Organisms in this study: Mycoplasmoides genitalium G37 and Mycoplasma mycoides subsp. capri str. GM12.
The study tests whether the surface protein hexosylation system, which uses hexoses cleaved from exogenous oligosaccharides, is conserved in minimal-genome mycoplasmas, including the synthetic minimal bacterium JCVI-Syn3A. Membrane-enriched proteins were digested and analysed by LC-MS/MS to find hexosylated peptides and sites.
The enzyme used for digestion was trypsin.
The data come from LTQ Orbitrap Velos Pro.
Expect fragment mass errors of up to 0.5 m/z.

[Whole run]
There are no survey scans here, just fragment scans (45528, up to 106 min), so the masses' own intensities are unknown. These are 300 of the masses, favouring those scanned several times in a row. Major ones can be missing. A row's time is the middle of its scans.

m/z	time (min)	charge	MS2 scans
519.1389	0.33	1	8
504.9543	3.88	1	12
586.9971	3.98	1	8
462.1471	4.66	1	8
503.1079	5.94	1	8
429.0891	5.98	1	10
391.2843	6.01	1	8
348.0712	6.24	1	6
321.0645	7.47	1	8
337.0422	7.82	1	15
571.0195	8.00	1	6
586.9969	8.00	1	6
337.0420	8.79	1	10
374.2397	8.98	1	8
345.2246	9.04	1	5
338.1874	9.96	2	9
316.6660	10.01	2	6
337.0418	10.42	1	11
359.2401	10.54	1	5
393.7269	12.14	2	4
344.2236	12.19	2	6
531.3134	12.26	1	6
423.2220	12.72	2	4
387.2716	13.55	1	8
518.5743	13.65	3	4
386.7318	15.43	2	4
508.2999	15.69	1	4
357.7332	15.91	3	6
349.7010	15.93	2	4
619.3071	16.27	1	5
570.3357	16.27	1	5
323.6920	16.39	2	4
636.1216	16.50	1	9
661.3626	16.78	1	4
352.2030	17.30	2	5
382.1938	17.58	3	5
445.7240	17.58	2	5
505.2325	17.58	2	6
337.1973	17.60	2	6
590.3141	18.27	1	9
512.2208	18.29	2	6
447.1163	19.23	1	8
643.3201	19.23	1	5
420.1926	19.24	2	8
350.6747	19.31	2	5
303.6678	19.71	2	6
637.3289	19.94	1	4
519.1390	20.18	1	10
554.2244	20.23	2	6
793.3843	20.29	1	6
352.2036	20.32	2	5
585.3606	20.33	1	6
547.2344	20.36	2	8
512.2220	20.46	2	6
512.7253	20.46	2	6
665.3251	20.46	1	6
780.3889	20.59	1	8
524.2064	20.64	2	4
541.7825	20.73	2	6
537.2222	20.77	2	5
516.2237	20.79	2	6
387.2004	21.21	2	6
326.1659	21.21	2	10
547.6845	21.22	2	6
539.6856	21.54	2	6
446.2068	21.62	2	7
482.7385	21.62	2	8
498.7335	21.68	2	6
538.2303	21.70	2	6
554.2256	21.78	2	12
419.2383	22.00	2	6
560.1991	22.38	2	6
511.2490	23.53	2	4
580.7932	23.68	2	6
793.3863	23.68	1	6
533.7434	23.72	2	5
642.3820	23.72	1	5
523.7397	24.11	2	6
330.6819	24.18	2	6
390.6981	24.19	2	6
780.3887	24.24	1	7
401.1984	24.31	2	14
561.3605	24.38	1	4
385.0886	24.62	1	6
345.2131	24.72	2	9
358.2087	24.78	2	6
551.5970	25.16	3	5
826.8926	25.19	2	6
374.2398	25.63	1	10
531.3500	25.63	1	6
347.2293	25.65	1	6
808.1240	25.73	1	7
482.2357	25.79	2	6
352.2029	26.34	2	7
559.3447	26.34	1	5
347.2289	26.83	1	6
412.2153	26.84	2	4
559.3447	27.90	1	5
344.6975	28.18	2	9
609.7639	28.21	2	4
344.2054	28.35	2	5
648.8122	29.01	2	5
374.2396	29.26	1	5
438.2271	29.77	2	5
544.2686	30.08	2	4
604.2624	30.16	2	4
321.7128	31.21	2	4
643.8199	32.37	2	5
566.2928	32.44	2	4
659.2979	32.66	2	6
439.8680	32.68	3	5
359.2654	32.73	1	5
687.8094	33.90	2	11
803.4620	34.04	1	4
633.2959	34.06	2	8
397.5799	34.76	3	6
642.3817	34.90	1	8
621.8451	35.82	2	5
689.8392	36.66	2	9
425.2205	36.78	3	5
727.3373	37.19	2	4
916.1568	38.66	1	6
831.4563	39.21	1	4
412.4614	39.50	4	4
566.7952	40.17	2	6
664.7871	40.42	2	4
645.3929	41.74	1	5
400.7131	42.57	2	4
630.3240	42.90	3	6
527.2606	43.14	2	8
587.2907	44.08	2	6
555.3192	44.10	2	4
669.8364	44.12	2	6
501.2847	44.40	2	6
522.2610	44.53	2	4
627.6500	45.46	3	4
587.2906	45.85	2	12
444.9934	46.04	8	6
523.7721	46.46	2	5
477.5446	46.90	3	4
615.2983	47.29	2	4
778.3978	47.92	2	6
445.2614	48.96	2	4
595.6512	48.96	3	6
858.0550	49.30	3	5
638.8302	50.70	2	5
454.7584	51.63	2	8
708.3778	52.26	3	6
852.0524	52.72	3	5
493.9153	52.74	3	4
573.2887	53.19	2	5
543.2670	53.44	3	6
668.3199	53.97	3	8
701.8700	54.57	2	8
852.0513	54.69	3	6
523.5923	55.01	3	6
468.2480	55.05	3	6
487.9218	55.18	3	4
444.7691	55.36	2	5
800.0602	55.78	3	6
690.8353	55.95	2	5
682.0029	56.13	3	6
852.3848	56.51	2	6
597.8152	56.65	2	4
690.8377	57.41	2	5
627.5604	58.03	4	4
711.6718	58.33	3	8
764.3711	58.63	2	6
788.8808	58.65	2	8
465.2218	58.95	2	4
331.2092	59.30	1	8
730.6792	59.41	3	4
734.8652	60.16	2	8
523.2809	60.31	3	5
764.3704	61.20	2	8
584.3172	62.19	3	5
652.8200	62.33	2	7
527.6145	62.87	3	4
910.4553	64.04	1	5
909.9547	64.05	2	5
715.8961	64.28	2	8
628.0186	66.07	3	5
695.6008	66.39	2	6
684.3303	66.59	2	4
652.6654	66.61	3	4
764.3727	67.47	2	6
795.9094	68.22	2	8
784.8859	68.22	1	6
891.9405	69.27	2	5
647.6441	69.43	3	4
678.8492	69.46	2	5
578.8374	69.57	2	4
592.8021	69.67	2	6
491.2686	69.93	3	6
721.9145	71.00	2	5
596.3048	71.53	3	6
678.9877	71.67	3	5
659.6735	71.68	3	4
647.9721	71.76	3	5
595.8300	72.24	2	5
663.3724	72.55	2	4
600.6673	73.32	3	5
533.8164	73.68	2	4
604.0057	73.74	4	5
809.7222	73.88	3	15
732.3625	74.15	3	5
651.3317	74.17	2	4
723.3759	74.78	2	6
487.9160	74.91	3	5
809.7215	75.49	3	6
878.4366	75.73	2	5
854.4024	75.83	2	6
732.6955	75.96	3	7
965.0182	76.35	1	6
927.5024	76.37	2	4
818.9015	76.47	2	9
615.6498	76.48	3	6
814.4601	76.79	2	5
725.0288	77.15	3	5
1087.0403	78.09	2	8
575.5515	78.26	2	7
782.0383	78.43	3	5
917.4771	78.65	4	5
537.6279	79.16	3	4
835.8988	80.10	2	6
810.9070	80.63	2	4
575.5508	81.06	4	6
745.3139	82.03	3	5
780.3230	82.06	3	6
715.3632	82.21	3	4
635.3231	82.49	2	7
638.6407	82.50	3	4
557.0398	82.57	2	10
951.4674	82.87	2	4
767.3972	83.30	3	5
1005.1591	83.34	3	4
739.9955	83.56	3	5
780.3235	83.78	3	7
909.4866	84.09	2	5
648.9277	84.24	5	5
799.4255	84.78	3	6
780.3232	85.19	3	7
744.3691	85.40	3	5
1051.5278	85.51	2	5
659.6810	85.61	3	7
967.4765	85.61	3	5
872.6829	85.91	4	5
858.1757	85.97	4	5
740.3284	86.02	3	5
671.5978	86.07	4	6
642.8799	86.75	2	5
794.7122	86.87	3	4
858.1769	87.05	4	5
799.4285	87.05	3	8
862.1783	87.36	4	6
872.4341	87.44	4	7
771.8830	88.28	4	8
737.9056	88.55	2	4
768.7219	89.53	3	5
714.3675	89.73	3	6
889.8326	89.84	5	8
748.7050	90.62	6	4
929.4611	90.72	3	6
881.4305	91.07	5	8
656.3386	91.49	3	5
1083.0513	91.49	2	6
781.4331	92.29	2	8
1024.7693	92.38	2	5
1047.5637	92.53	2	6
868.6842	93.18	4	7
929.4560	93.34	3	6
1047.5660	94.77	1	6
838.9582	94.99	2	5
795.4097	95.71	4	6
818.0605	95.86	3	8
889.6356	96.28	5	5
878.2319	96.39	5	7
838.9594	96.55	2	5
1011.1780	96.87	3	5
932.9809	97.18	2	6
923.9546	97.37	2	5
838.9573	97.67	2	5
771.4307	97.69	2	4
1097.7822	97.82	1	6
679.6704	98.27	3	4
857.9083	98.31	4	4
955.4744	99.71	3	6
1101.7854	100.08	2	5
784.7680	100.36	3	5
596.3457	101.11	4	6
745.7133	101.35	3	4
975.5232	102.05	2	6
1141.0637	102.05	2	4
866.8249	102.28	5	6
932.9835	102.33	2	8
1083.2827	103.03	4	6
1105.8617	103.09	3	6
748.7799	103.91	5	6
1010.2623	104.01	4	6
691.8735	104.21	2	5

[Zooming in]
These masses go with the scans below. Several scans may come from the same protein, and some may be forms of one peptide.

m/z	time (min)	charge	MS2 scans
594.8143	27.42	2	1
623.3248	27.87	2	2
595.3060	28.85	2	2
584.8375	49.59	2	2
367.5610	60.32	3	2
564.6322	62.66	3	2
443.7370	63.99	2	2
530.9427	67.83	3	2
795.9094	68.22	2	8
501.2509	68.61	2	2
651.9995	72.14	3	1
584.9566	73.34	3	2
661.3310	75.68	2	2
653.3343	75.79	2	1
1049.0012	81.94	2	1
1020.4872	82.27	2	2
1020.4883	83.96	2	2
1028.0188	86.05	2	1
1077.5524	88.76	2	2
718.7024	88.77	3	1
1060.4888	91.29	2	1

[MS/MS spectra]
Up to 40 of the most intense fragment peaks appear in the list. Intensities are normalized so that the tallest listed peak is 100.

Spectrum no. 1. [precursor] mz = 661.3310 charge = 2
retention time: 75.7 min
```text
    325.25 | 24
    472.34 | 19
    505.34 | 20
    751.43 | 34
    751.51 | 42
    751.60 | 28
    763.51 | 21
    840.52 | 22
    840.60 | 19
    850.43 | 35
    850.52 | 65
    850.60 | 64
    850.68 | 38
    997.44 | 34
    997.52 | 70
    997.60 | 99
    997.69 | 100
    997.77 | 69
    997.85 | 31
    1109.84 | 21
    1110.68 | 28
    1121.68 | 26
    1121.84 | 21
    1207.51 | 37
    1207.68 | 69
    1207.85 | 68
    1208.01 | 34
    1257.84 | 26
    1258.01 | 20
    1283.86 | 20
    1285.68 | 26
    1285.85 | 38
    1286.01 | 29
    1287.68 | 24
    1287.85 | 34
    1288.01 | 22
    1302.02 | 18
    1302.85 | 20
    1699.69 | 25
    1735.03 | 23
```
Peak identities: 325.25 -> b3, 472.34 -> b4, 505.34 -> y5, 751.51 -> y7, 850.52 -> y8, 997.69 -> y9, 1110.68 -> y10, 1207.68 -> y11
Ranking:
* NPIFVM[Oxidation]VDSGAR, 90%

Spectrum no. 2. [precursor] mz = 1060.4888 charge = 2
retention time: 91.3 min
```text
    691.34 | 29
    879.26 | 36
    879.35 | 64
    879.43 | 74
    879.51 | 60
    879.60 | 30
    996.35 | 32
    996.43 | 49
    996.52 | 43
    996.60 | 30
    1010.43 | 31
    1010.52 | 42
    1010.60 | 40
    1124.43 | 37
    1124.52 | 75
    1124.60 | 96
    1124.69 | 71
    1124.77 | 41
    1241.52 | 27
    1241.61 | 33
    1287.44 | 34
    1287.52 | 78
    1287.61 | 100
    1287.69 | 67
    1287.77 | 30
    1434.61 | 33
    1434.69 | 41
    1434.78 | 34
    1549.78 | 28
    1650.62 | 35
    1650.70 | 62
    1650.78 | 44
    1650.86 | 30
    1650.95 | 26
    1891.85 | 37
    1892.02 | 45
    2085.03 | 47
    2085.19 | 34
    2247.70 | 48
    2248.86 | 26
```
Peak identities: 691.34 -> y6, 879.43 -> y8, 996.43 -> b8, 1010.52 -> y9, 1124.60 -> y10, 1241.61 -> b10, 1287.61 -> y11, 1434.69 -> y12, 1549.78 -> y13, 1650.70 -> y14, 1892.02 -> y16
Ranking:
* VEQITDFYNMGMLTNSEK, 99%

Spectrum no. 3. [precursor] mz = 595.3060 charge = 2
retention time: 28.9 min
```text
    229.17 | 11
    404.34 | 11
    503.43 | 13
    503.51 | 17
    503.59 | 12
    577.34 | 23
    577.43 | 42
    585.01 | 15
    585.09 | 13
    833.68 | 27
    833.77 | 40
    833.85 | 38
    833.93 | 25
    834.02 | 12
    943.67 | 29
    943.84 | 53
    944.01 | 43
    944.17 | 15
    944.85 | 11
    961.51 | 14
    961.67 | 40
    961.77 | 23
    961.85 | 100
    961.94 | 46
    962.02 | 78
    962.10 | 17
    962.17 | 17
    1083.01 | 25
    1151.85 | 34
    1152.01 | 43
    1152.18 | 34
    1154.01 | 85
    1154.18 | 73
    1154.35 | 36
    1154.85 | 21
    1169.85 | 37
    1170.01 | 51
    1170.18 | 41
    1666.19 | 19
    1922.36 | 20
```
Peak identities: 229.17 -> b2, 404.34 -> y4, 503.51 -> y5, 833.77 -> y9, 943.67 -> y10-18, 961.85 -> y10
Ranking:
* VEQGSSVVAGQ[Deamidated]K, 40%
* something else, 60%

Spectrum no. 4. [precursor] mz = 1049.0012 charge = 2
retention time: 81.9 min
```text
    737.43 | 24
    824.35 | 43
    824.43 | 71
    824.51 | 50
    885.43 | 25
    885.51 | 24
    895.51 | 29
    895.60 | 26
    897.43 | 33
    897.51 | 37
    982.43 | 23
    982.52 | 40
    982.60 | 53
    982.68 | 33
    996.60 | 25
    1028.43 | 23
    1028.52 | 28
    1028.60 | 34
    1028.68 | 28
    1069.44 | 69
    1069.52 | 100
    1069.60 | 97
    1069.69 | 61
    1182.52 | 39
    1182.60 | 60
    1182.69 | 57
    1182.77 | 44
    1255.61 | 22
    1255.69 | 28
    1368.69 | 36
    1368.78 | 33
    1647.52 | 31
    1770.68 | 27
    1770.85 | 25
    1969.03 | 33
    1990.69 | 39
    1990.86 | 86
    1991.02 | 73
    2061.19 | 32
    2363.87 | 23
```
Peak identities: 737.43 -> y6, 824.43 -> y7, 895.51 -> y8, 897.51 -> b8-18, 982.60 -> y9, 1028.60 -> b9, 1069.52 -> y10, 1182.60 -> y11, 1255.69 -> b12-18, 1368.69 -> y12, 1969.03 -> y18
Ranking:
* [Carbamidomethyl]-APLESSSWLSSASFQDTAR, 30%
* something else, 70%

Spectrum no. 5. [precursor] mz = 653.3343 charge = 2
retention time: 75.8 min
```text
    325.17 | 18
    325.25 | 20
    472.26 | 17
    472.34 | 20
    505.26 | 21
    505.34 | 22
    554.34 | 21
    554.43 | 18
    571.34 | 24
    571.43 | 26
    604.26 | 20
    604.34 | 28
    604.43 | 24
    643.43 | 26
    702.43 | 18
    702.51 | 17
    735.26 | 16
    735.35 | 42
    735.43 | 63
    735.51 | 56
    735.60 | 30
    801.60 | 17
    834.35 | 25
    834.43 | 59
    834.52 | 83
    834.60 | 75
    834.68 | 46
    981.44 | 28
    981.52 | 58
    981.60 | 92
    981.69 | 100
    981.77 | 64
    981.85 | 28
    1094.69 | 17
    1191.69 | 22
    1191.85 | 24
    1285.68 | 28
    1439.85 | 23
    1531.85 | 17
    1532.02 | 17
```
Compared with scan 1, this peptide measures about 15.99 Da lighter. Shared peaks include scan 1's b3, b4 and y5. Moved by the same mass: that scan's y7 to 735.43, y8 to 834.52, y9 to 981.69, y10 to 1094.69, y11 to 1191.85.
Peak identities: 325.25 -> b3, 472.34 -> b4, 505.34 -> y5, 554.34 -> b5-17, 571.43 -> b5, 604.34 -> y6, 702.43 -> b6, 735.43 -> y7, 801.60 -> b7, 834.52 -> y8, 981.69 -> y9, 1094.69 -> y10, 1191.85 -> y11
Ranking:
* NPIFVMVDSGAR, 99%

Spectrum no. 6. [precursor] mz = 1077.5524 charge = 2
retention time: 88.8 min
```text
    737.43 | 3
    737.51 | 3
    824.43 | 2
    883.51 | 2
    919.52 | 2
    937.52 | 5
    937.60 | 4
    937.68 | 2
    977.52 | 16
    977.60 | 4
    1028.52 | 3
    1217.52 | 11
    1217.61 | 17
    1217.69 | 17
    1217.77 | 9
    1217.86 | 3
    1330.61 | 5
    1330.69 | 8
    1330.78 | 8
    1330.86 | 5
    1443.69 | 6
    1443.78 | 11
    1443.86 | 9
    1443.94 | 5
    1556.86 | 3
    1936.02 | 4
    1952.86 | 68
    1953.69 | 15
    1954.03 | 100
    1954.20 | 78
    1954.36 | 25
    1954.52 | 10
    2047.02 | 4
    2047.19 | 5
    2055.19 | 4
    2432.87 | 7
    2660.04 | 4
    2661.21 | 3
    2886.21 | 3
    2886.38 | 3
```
Peak identities: 824.43 -> b8, 883.51 -> y7, 919.52 -> b9-18, 937.52 -> b9, 977.52 -> b10-17 or y17^2+, 1028.52 -> y8-18, 1217.69 -> y10, 1330.78 -> y11, 1443.78 -> y12, 1556.86 -> y13, 1936.02 -> y17-18, 1954.03 -> y17, 2055.19 -> y18
Ranking:
* VTPGQDIILGNYYLTTEEK, 90%

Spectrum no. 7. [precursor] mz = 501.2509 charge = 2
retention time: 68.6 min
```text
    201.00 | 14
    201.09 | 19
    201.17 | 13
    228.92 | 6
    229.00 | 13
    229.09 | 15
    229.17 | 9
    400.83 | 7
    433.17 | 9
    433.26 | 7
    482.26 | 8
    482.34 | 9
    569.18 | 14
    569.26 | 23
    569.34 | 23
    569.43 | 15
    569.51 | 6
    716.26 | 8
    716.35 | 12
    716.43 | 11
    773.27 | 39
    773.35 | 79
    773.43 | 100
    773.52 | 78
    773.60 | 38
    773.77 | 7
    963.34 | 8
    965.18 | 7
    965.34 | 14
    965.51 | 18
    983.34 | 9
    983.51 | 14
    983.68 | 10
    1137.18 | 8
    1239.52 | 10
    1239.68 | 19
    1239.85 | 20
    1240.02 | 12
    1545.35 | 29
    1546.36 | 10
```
Peak identities: 201.09 -> a2, 229.09 -> b2, 433.17 -> b4, 482.34 -> y4, 569.34 -> y5, 716.35 -> y6, 773.43 -> y7
Ranking:
* DLGFSFSTK, 99%

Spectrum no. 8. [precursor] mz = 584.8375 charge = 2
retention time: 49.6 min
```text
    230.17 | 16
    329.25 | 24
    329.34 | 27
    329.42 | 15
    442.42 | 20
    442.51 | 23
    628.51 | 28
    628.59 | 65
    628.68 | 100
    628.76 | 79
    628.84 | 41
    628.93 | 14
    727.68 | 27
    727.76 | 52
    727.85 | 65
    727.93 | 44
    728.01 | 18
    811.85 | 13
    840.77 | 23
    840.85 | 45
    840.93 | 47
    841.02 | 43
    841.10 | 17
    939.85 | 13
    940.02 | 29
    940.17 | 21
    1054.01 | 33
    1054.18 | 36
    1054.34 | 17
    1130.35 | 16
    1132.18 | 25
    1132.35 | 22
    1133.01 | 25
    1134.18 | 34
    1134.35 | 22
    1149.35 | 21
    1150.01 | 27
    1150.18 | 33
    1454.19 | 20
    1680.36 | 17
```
Peak identities: 230.17 -> b2, 329.34 -> b3, 442.51 -> b4, 628.68 -> y5, 727.85 -> y6, 840.93 -> y7, 940.02 -> y8, 1054.01 -> y9
Ranking:
* DNVIVPLKDR, 60%
* something else, 40%

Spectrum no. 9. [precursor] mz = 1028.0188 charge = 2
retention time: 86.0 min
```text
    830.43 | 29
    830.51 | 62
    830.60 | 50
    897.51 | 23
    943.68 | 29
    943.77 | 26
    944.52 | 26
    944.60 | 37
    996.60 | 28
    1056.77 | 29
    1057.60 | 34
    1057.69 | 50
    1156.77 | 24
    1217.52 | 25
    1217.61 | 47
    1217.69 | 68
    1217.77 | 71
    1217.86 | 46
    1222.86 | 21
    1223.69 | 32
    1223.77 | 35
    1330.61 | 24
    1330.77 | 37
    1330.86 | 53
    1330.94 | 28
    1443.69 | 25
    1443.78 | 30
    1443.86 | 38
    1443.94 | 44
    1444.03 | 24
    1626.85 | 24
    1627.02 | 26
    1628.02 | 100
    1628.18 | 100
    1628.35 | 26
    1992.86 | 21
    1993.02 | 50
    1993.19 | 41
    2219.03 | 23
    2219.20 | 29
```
Against scan 6, this peptide measures about 99.07 Da lighter. Shared peaks include that scan's y10, y11 and y12.
Peak identities: 1217.77 -> y10, 1330.86 -> y11, 1443.94 -> y12
Ranking:
* TPGQDIILGNYYLTTEEK, 60%
* something else, 40%

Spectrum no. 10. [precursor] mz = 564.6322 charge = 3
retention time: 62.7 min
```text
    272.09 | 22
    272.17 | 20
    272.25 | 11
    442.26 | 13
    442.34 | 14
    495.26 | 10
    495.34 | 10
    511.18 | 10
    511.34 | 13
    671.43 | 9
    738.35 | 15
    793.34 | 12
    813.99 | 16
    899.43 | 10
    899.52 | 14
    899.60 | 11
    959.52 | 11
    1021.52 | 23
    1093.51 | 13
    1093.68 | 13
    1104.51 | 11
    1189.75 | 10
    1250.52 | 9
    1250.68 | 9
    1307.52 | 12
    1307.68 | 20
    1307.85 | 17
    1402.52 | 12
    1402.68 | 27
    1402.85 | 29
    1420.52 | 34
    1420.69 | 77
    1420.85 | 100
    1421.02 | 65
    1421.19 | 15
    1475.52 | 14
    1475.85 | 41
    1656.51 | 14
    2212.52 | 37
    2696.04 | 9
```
Peak identities: 272.09 -> y2, 442.34 -> y4, 495.26 -> a6, 511.34 -> b11^2+, 671.43 -> y6, 793.34 -> b9, 899.52 -> y8, 1021.52 -> b11, 1104.51 -> b12-18, 1250.52 -> b13, 1307.68 -> b14, 1402.85 -> b15-18, 1420.85 -> b15
Ranking:
* HTGGVAGNVDITQGLPR, 80%
* something else, 20%

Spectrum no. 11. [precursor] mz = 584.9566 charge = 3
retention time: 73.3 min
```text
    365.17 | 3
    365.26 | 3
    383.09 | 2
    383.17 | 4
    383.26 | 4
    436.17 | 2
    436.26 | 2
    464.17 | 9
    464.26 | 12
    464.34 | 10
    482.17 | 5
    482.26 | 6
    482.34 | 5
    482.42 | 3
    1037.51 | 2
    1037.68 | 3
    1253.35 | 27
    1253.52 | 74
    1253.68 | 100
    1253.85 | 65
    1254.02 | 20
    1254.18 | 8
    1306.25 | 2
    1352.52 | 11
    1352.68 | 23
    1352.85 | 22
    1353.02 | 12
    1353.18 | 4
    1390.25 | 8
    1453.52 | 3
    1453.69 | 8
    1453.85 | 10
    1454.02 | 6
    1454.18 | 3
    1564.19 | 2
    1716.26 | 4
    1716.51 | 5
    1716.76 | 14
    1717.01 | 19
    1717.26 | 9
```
Peak identities: 383.17 -> b4-18, 482.26 -> b5-18, 1037.68 -> y9, 1253.68 -> y11, 1352.68 -> y12, 1453.85 -> y13
Ranking:
* EGLTVSEYFVSTHGAR, 90%

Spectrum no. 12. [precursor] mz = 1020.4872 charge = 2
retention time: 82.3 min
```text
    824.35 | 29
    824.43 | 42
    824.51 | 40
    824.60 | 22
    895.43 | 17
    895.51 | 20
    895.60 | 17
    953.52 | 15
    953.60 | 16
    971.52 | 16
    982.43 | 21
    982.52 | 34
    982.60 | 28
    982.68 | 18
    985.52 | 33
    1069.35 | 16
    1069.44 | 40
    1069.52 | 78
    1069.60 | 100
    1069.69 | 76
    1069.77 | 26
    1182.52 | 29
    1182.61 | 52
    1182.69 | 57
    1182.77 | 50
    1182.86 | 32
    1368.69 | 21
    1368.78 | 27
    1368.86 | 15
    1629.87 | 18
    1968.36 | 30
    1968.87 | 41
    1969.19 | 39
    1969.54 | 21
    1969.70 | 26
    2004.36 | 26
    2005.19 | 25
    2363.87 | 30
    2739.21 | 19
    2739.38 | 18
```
Peak identities: 824.43 -> y7, 895.51 -> y8, 953.60 -> b9-18, 971.52 -> b9, 982.52 -> y9, 1069.60 -> y10, 1182.69 -> y11, 1368.78 -> y12, 1629.87 -> y15, 1968.87 -> y18
Ranking:
* APLESSSWLSSASFQDTAR, 90%

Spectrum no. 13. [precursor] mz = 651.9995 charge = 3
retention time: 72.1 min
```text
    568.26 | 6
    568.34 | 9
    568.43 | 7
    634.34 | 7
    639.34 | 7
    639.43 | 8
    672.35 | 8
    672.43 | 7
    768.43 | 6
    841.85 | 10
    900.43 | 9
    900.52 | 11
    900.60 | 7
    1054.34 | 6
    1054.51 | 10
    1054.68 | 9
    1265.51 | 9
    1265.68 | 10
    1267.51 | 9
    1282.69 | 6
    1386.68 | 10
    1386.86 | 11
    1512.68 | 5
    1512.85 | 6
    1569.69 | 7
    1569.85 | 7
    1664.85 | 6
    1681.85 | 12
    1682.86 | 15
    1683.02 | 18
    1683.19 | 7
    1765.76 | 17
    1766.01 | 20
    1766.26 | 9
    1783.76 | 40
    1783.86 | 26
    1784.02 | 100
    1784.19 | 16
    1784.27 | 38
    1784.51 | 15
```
Peak identities: none made
Ranking: unidentified

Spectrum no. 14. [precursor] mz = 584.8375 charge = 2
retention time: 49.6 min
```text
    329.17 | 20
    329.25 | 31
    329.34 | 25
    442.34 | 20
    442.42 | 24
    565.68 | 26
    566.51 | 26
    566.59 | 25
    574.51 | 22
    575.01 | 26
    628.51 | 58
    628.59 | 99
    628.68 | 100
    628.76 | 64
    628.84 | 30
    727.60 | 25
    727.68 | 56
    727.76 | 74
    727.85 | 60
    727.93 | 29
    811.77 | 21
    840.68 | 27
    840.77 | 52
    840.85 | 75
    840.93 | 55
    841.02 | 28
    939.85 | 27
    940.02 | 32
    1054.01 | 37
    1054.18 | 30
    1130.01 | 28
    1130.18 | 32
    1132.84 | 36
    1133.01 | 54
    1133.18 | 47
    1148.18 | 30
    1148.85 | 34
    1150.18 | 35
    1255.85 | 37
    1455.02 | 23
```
Peak identities: 329.25 -> b3, 442.42 -> b4, 628.68 -> y5, 727.76 -> y6, 840.85 -> y7, 940.02 -> y8, 1054.01 -> y9
Ranking:
* DNVIVPLKDR, 75%
* something else, 25%

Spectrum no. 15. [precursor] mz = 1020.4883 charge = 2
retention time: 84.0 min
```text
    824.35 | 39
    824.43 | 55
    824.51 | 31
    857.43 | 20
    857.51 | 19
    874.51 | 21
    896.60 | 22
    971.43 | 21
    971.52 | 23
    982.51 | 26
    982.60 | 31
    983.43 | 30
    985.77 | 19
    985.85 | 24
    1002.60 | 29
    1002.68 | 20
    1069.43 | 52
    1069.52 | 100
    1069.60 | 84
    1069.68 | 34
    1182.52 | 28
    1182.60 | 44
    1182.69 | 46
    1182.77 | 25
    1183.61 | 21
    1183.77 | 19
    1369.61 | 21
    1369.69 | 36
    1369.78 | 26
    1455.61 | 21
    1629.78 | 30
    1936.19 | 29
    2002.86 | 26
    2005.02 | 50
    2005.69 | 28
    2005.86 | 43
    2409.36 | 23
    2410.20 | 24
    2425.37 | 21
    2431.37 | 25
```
The same precursor as scan 12, but 2 min later. Recurring here: that scan's b9, y7, y9, y10, y11 and y15.
Peak identities: 824.43 -> y7, 971.52 -> b9, 982.60 -> y9, 1069.52 -> y10, 1182.69 -> y11, 1455.61 -> y13, 1629.78 -> y15
Ranking:
* APLESSSWLSSASFQDTAR, 90%

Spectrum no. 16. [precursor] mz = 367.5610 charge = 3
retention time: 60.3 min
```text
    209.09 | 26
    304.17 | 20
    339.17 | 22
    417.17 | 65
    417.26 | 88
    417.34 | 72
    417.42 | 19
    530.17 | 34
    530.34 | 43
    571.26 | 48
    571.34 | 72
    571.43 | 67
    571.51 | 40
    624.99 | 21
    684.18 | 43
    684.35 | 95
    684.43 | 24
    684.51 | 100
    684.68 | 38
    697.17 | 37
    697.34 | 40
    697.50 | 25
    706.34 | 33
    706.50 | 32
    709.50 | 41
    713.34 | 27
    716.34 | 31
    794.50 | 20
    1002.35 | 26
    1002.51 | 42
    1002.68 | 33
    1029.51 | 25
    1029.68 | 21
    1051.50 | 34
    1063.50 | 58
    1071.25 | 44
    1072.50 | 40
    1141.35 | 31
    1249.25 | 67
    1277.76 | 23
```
Peak identities: 209.09 -> y3^2+, 304.17 -> y2, 417.26 -> y3, 530.34 -> y4, 571.34 -> b5, 684.51 -> b6, 713.34 -> y6-17
Ranking:
* KELSLIIER, 60%
* something else, 40%

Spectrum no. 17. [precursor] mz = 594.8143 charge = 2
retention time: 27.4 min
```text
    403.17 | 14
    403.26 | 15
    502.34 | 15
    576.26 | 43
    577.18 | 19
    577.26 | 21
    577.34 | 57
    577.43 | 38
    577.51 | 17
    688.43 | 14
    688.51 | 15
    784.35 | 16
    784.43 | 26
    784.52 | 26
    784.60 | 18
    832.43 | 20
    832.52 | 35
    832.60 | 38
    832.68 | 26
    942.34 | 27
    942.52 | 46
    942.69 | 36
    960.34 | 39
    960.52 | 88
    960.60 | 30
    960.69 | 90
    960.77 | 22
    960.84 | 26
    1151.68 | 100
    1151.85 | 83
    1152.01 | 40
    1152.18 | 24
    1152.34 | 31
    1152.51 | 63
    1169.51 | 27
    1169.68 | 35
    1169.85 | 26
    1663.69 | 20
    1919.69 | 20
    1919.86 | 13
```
Peak identities: 403.26 -> y4, 502.34 -> y5, 688.51 -> y7, 832.60 -> y9, 960.69 -> y10
Ranking:
* VEQGSSVVAGQK, 90%

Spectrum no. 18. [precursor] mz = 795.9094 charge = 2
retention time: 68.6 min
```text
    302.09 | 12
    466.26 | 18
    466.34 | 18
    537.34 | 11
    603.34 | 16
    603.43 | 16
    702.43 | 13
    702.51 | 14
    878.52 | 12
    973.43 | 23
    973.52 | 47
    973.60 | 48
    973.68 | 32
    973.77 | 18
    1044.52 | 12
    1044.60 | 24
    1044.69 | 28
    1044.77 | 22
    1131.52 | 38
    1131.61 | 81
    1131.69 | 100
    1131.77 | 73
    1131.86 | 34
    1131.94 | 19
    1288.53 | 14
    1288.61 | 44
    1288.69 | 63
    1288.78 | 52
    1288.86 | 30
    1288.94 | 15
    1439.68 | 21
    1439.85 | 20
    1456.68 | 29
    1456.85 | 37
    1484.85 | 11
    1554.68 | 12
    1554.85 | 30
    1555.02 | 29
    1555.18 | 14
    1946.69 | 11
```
Peak identities: 603.34 -> y5, 702.51 -> y6, 973.60 -> y9, 1044.69 -> y10, 1131.69 -> y11
Ranking:
* SGTTISAGDVVAFTHK, 90%

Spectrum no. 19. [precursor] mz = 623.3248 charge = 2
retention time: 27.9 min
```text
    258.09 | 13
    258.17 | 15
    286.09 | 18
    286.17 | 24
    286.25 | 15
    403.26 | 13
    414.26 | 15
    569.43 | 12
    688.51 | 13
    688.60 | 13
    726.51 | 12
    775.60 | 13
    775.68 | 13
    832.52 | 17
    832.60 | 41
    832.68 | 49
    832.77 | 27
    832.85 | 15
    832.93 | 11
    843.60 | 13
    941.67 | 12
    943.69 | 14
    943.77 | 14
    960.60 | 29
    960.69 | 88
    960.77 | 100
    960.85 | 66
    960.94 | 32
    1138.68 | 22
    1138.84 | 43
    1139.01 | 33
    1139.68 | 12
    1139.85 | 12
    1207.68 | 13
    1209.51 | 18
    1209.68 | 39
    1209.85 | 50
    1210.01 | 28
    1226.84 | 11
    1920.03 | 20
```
Peak identities: 258.09 -> a2 or y2-17, 286.17 -> b2, 403.26 -> y4, 414.26 -> b3, 688.51 -> y7, 726.51 -> b7-18, 775.68 -> y8, 832.68 -> y9, 843.60 -> b8, 943.69 -> y10-17 or a10, 960.77 -> y10
Ranking:
* VE[Carbamidomethyl]QGSSVVAGQK, 20%
* [Carbamidomethyl]-VEQGSSVVAGQK, 15%
* something else, 65%

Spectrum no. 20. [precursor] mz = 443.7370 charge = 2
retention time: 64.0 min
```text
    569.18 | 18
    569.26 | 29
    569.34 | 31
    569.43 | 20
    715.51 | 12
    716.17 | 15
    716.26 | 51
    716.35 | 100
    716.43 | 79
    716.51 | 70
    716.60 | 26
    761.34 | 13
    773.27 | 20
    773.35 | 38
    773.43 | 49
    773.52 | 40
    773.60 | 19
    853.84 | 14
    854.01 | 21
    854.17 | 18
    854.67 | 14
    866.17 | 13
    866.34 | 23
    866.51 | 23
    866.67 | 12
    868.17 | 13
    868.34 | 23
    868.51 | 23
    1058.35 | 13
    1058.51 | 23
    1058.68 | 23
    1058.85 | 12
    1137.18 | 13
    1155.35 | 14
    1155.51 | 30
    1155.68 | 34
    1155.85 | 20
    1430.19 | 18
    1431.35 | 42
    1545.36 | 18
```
Compared with scan 7, the neutral mass is about 115.03 Da lighter. Shared peaks include that scan's y5, y6 and y7.
Peak identities: 569.34 -> y5, 716.35 -> y6, 773.43 -> y7
Ranking:
* LGFSFSTK, 70%
* something else, 30%

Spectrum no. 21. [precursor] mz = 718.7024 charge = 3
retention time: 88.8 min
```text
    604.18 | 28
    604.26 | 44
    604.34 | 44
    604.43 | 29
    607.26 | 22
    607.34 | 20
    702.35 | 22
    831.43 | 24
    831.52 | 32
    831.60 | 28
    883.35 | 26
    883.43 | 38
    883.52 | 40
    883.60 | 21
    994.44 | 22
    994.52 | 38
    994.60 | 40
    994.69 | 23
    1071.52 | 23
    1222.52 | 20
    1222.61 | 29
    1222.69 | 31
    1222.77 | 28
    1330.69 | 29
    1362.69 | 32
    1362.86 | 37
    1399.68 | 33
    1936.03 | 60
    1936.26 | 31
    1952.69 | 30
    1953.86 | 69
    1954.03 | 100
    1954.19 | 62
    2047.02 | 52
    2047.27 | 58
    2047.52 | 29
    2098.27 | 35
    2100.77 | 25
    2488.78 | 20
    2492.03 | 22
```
Peak identities: 607.26 -> y5, 702.35 -> y6-18, 883.52 -> y7, 994.60 -> b10, 1330.69 -> y11, 1954.03 -> y17
Ranking:
* VTPGQDIILGNYYLTTEEK, 45%
* something else, 55%

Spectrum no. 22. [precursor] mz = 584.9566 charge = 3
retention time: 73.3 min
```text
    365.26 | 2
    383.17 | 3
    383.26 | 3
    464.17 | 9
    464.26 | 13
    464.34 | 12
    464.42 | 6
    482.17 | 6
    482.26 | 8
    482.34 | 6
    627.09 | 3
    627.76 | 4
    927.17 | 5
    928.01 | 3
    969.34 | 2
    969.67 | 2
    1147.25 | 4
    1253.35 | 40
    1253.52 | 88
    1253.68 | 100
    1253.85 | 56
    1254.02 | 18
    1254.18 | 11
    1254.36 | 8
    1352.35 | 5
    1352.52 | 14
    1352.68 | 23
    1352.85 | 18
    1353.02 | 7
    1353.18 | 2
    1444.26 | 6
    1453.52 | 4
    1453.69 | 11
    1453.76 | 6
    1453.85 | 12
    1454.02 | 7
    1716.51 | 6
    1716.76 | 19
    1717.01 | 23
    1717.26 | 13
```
Same precursor as scan 11 and at about the same time. Shared peaks include that scan's y11, y12 and y13.
Peak identities: 383.17 -> b4-18, 482.26 -> b5-18, 627.76 -> y11^2+, 1253.68 -> y11, 1352.68 -> y12, 1453.85 -> y13
Ranking:
* EGLTVSEYFVSTHGAR, 60%
* something else, 40%

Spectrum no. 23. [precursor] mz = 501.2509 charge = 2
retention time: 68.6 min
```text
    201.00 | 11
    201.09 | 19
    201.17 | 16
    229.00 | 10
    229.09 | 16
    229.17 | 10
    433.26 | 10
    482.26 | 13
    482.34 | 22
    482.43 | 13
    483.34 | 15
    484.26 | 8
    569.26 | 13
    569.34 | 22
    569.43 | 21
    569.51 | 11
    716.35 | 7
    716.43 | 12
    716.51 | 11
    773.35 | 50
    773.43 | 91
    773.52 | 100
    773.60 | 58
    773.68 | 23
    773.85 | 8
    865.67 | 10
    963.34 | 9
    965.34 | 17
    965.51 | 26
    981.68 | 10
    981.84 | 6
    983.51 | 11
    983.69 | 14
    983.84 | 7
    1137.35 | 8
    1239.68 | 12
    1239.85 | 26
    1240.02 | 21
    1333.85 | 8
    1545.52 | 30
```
Same precursor as scan 7 and at about the same time. The peaks in common include scan 7's b2, b4, y4, y5, y6 and y7.
Peak identities: 201.09 -> a2, 229.09 -> b2, 433.26 -> b4, 482.34 -> y4, 569.34 -> y5, 716.43 -> y6, 773.52 -> y7
Ranking:
* DLGFSFSTK, 90%

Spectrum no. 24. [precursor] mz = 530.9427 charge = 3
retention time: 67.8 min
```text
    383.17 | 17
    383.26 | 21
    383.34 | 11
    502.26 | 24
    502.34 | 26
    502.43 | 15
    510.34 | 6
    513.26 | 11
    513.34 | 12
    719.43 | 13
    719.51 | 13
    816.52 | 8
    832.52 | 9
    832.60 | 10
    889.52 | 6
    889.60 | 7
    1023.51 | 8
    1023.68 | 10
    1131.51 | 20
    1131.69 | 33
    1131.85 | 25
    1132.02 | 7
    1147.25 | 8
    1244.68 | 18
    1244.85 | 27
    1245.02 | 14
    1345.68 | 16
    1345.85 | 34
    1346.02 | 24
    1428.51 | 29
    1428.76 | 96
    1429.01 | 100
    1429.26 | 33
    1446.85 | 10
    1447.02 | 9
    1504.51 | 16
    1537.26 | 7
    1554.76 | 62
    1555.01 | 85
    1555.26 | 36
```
Peak identities: 502.34 -> y15^3+, 889.60 -> b10, 1131.69 -> y11, 1244.85 -> y12, 1345.85 -> y13, 1446.85 -> y14
Ranking:
* SGTTISAGDVVAFTHK, 90%

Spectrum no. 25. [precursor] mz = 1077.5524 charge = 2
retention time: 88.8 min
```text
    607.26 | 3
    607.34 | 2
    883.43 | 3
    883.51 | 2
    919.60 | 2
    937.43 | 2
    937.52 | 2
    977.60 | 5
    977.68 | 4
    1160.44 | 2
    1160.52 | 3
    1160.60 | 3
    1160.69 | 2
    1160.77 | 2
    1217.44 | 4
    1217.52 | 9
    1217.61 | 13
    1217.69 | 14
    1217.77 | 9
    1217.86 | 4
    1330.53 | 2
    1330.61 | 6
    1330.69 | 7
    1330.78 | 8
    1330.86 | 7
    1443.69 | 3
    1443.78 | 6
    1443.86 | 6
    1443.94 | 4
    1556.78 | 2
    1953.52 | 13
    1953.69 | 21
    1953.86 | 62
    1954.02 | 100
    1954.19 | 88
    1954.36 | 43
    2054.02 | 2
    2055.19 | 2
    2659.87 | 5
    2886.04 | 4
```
The same precursor as scan 6 and at about the same time. The peaks in common include that scan's b9, y7, y10, y11, y12, y13 and y17.
Peak identities: 607.26 -> y5, 883.43 -> y7, 919.60 -> b9-18, 937.52 -> b9, 1160.52 -> y9, 1217.69 -> y10, 1330.78 -> y11, 1443.86 -> y12, 1556.78 -> y13, 1954.02 -> y17
Ranking:
* VTPGQDIILGNYYLTTEEK, 99%

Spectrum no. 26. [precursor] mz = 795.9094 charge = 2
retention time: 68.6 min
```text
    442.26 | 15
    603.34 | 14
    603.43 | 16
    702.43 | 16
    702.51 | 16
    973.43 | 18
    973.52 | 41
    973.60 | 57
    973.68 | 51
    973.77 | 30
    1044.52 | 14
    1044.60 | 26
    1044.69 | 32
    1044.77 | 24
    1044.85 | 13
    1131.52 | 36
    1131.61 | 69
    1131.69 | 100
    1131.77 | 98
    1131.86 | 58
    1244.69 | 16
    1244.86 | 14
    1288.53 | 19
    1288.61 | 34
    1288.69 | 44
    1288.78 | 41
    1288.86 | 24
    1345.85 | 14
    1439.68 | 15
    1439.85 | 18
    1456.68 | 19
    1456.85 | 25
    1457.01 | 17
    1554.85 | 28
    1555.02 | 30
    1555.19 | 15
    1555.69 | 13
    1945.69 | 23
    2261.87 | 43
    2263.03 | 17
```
Same precursor as scan 18 and at about the same time. Recurring here: scan 18's y5, y6, y9, y10 and y11.
Peak identities: 442.26 -> b5-18, 603.43 -> y5, 702.43 -> y6, 973.60 -> y9, 1044.69 -> y10, 1131.69 -> y11, 1244.69 -> y12, 1345.85 -> y13
Ranking:
* SGTTISAGDVVAFTHK, 90%

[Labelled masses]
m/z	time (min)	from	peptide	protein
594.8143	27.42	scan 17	VEQGSSVVAGQK	rpoC
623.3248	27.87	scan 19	VE[Carbamidomethyl]QGSSVVAGQK (only a guess)	rpoC, if the peptide is right
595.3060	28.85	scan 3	VEQGSSVVAGQ[Deamidated]K (only a guess)	rpoC, if the peptide is right
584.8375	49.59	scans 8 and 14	DNVIVPLKDR (uncertain)	rpoC, if the peptide is right
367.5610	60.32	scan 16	KELSLIIER (uncertain)	rpoC, if the peptide is right
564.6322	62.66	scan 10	HTGGVAGNVDITQGLPR (uncertain)	rpoC, if the peptide is right
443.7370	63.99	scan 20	LGFSFSTK (uncertain)	rpoC, if the peptide is right
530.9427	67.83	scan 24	SGTTISAGDVVAFTHK	rpoC
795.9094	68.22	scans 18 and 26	SGTTISAGDVVAFTHK	rpoC
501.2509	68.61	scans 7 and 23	DLGFSFSTK	rpoC
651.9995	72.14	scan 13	unlabelled	-
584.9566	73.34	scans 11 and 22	EGLTVSEYFVSTHGAR	rpoC
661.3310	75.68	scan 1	NPIFVM[Oxidation]VDSGAR	rpoC
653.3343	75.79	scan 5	NPIFVMVDSGAR	rpoC
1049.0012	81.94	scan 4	[Carbamidomethyl]-APLESSSWLSSASFQDTAR (only a guess)	rpoC, if the peptide is right
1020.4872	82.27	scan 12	APLESSSWLSSASFQDTAR	rpoC
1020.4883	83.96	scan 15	APLESSSWLSSASFQDTAR	rpoC
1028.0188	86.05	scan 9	TPGQDIILGNYYLTTEEK (uncertain)	rpoC, if the peptide is right
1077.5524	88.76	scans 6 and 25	VTPGQDIILGNYYLTTEEK	rpoC
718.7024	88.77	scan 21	VTPGQDIILGNYYLTTEEK (only a guess)	rpoC, if the peptide is right
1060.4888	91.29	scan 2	VEQITDFYNMGMLTNSEK	rpoC

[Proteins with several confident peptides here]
- Scans 1, 2, 5, 6, 7, 11, 12, 15, 17, 18, 23, 24, 25 and 26: 8 peptides of DNA-directed RNA polymerase subunit beta' (rpoC, Q6MRX5, Mycoplasma mycoides). These scans cover residues 543-561, 700-724, 735-752, 781-792, 826-841, 1072-1083 and 1186-1204 of its 1255 residues. Scans 3, 4, 8, 9, 10, 14, 16, 19, 20, 21 and 22 may belong here too.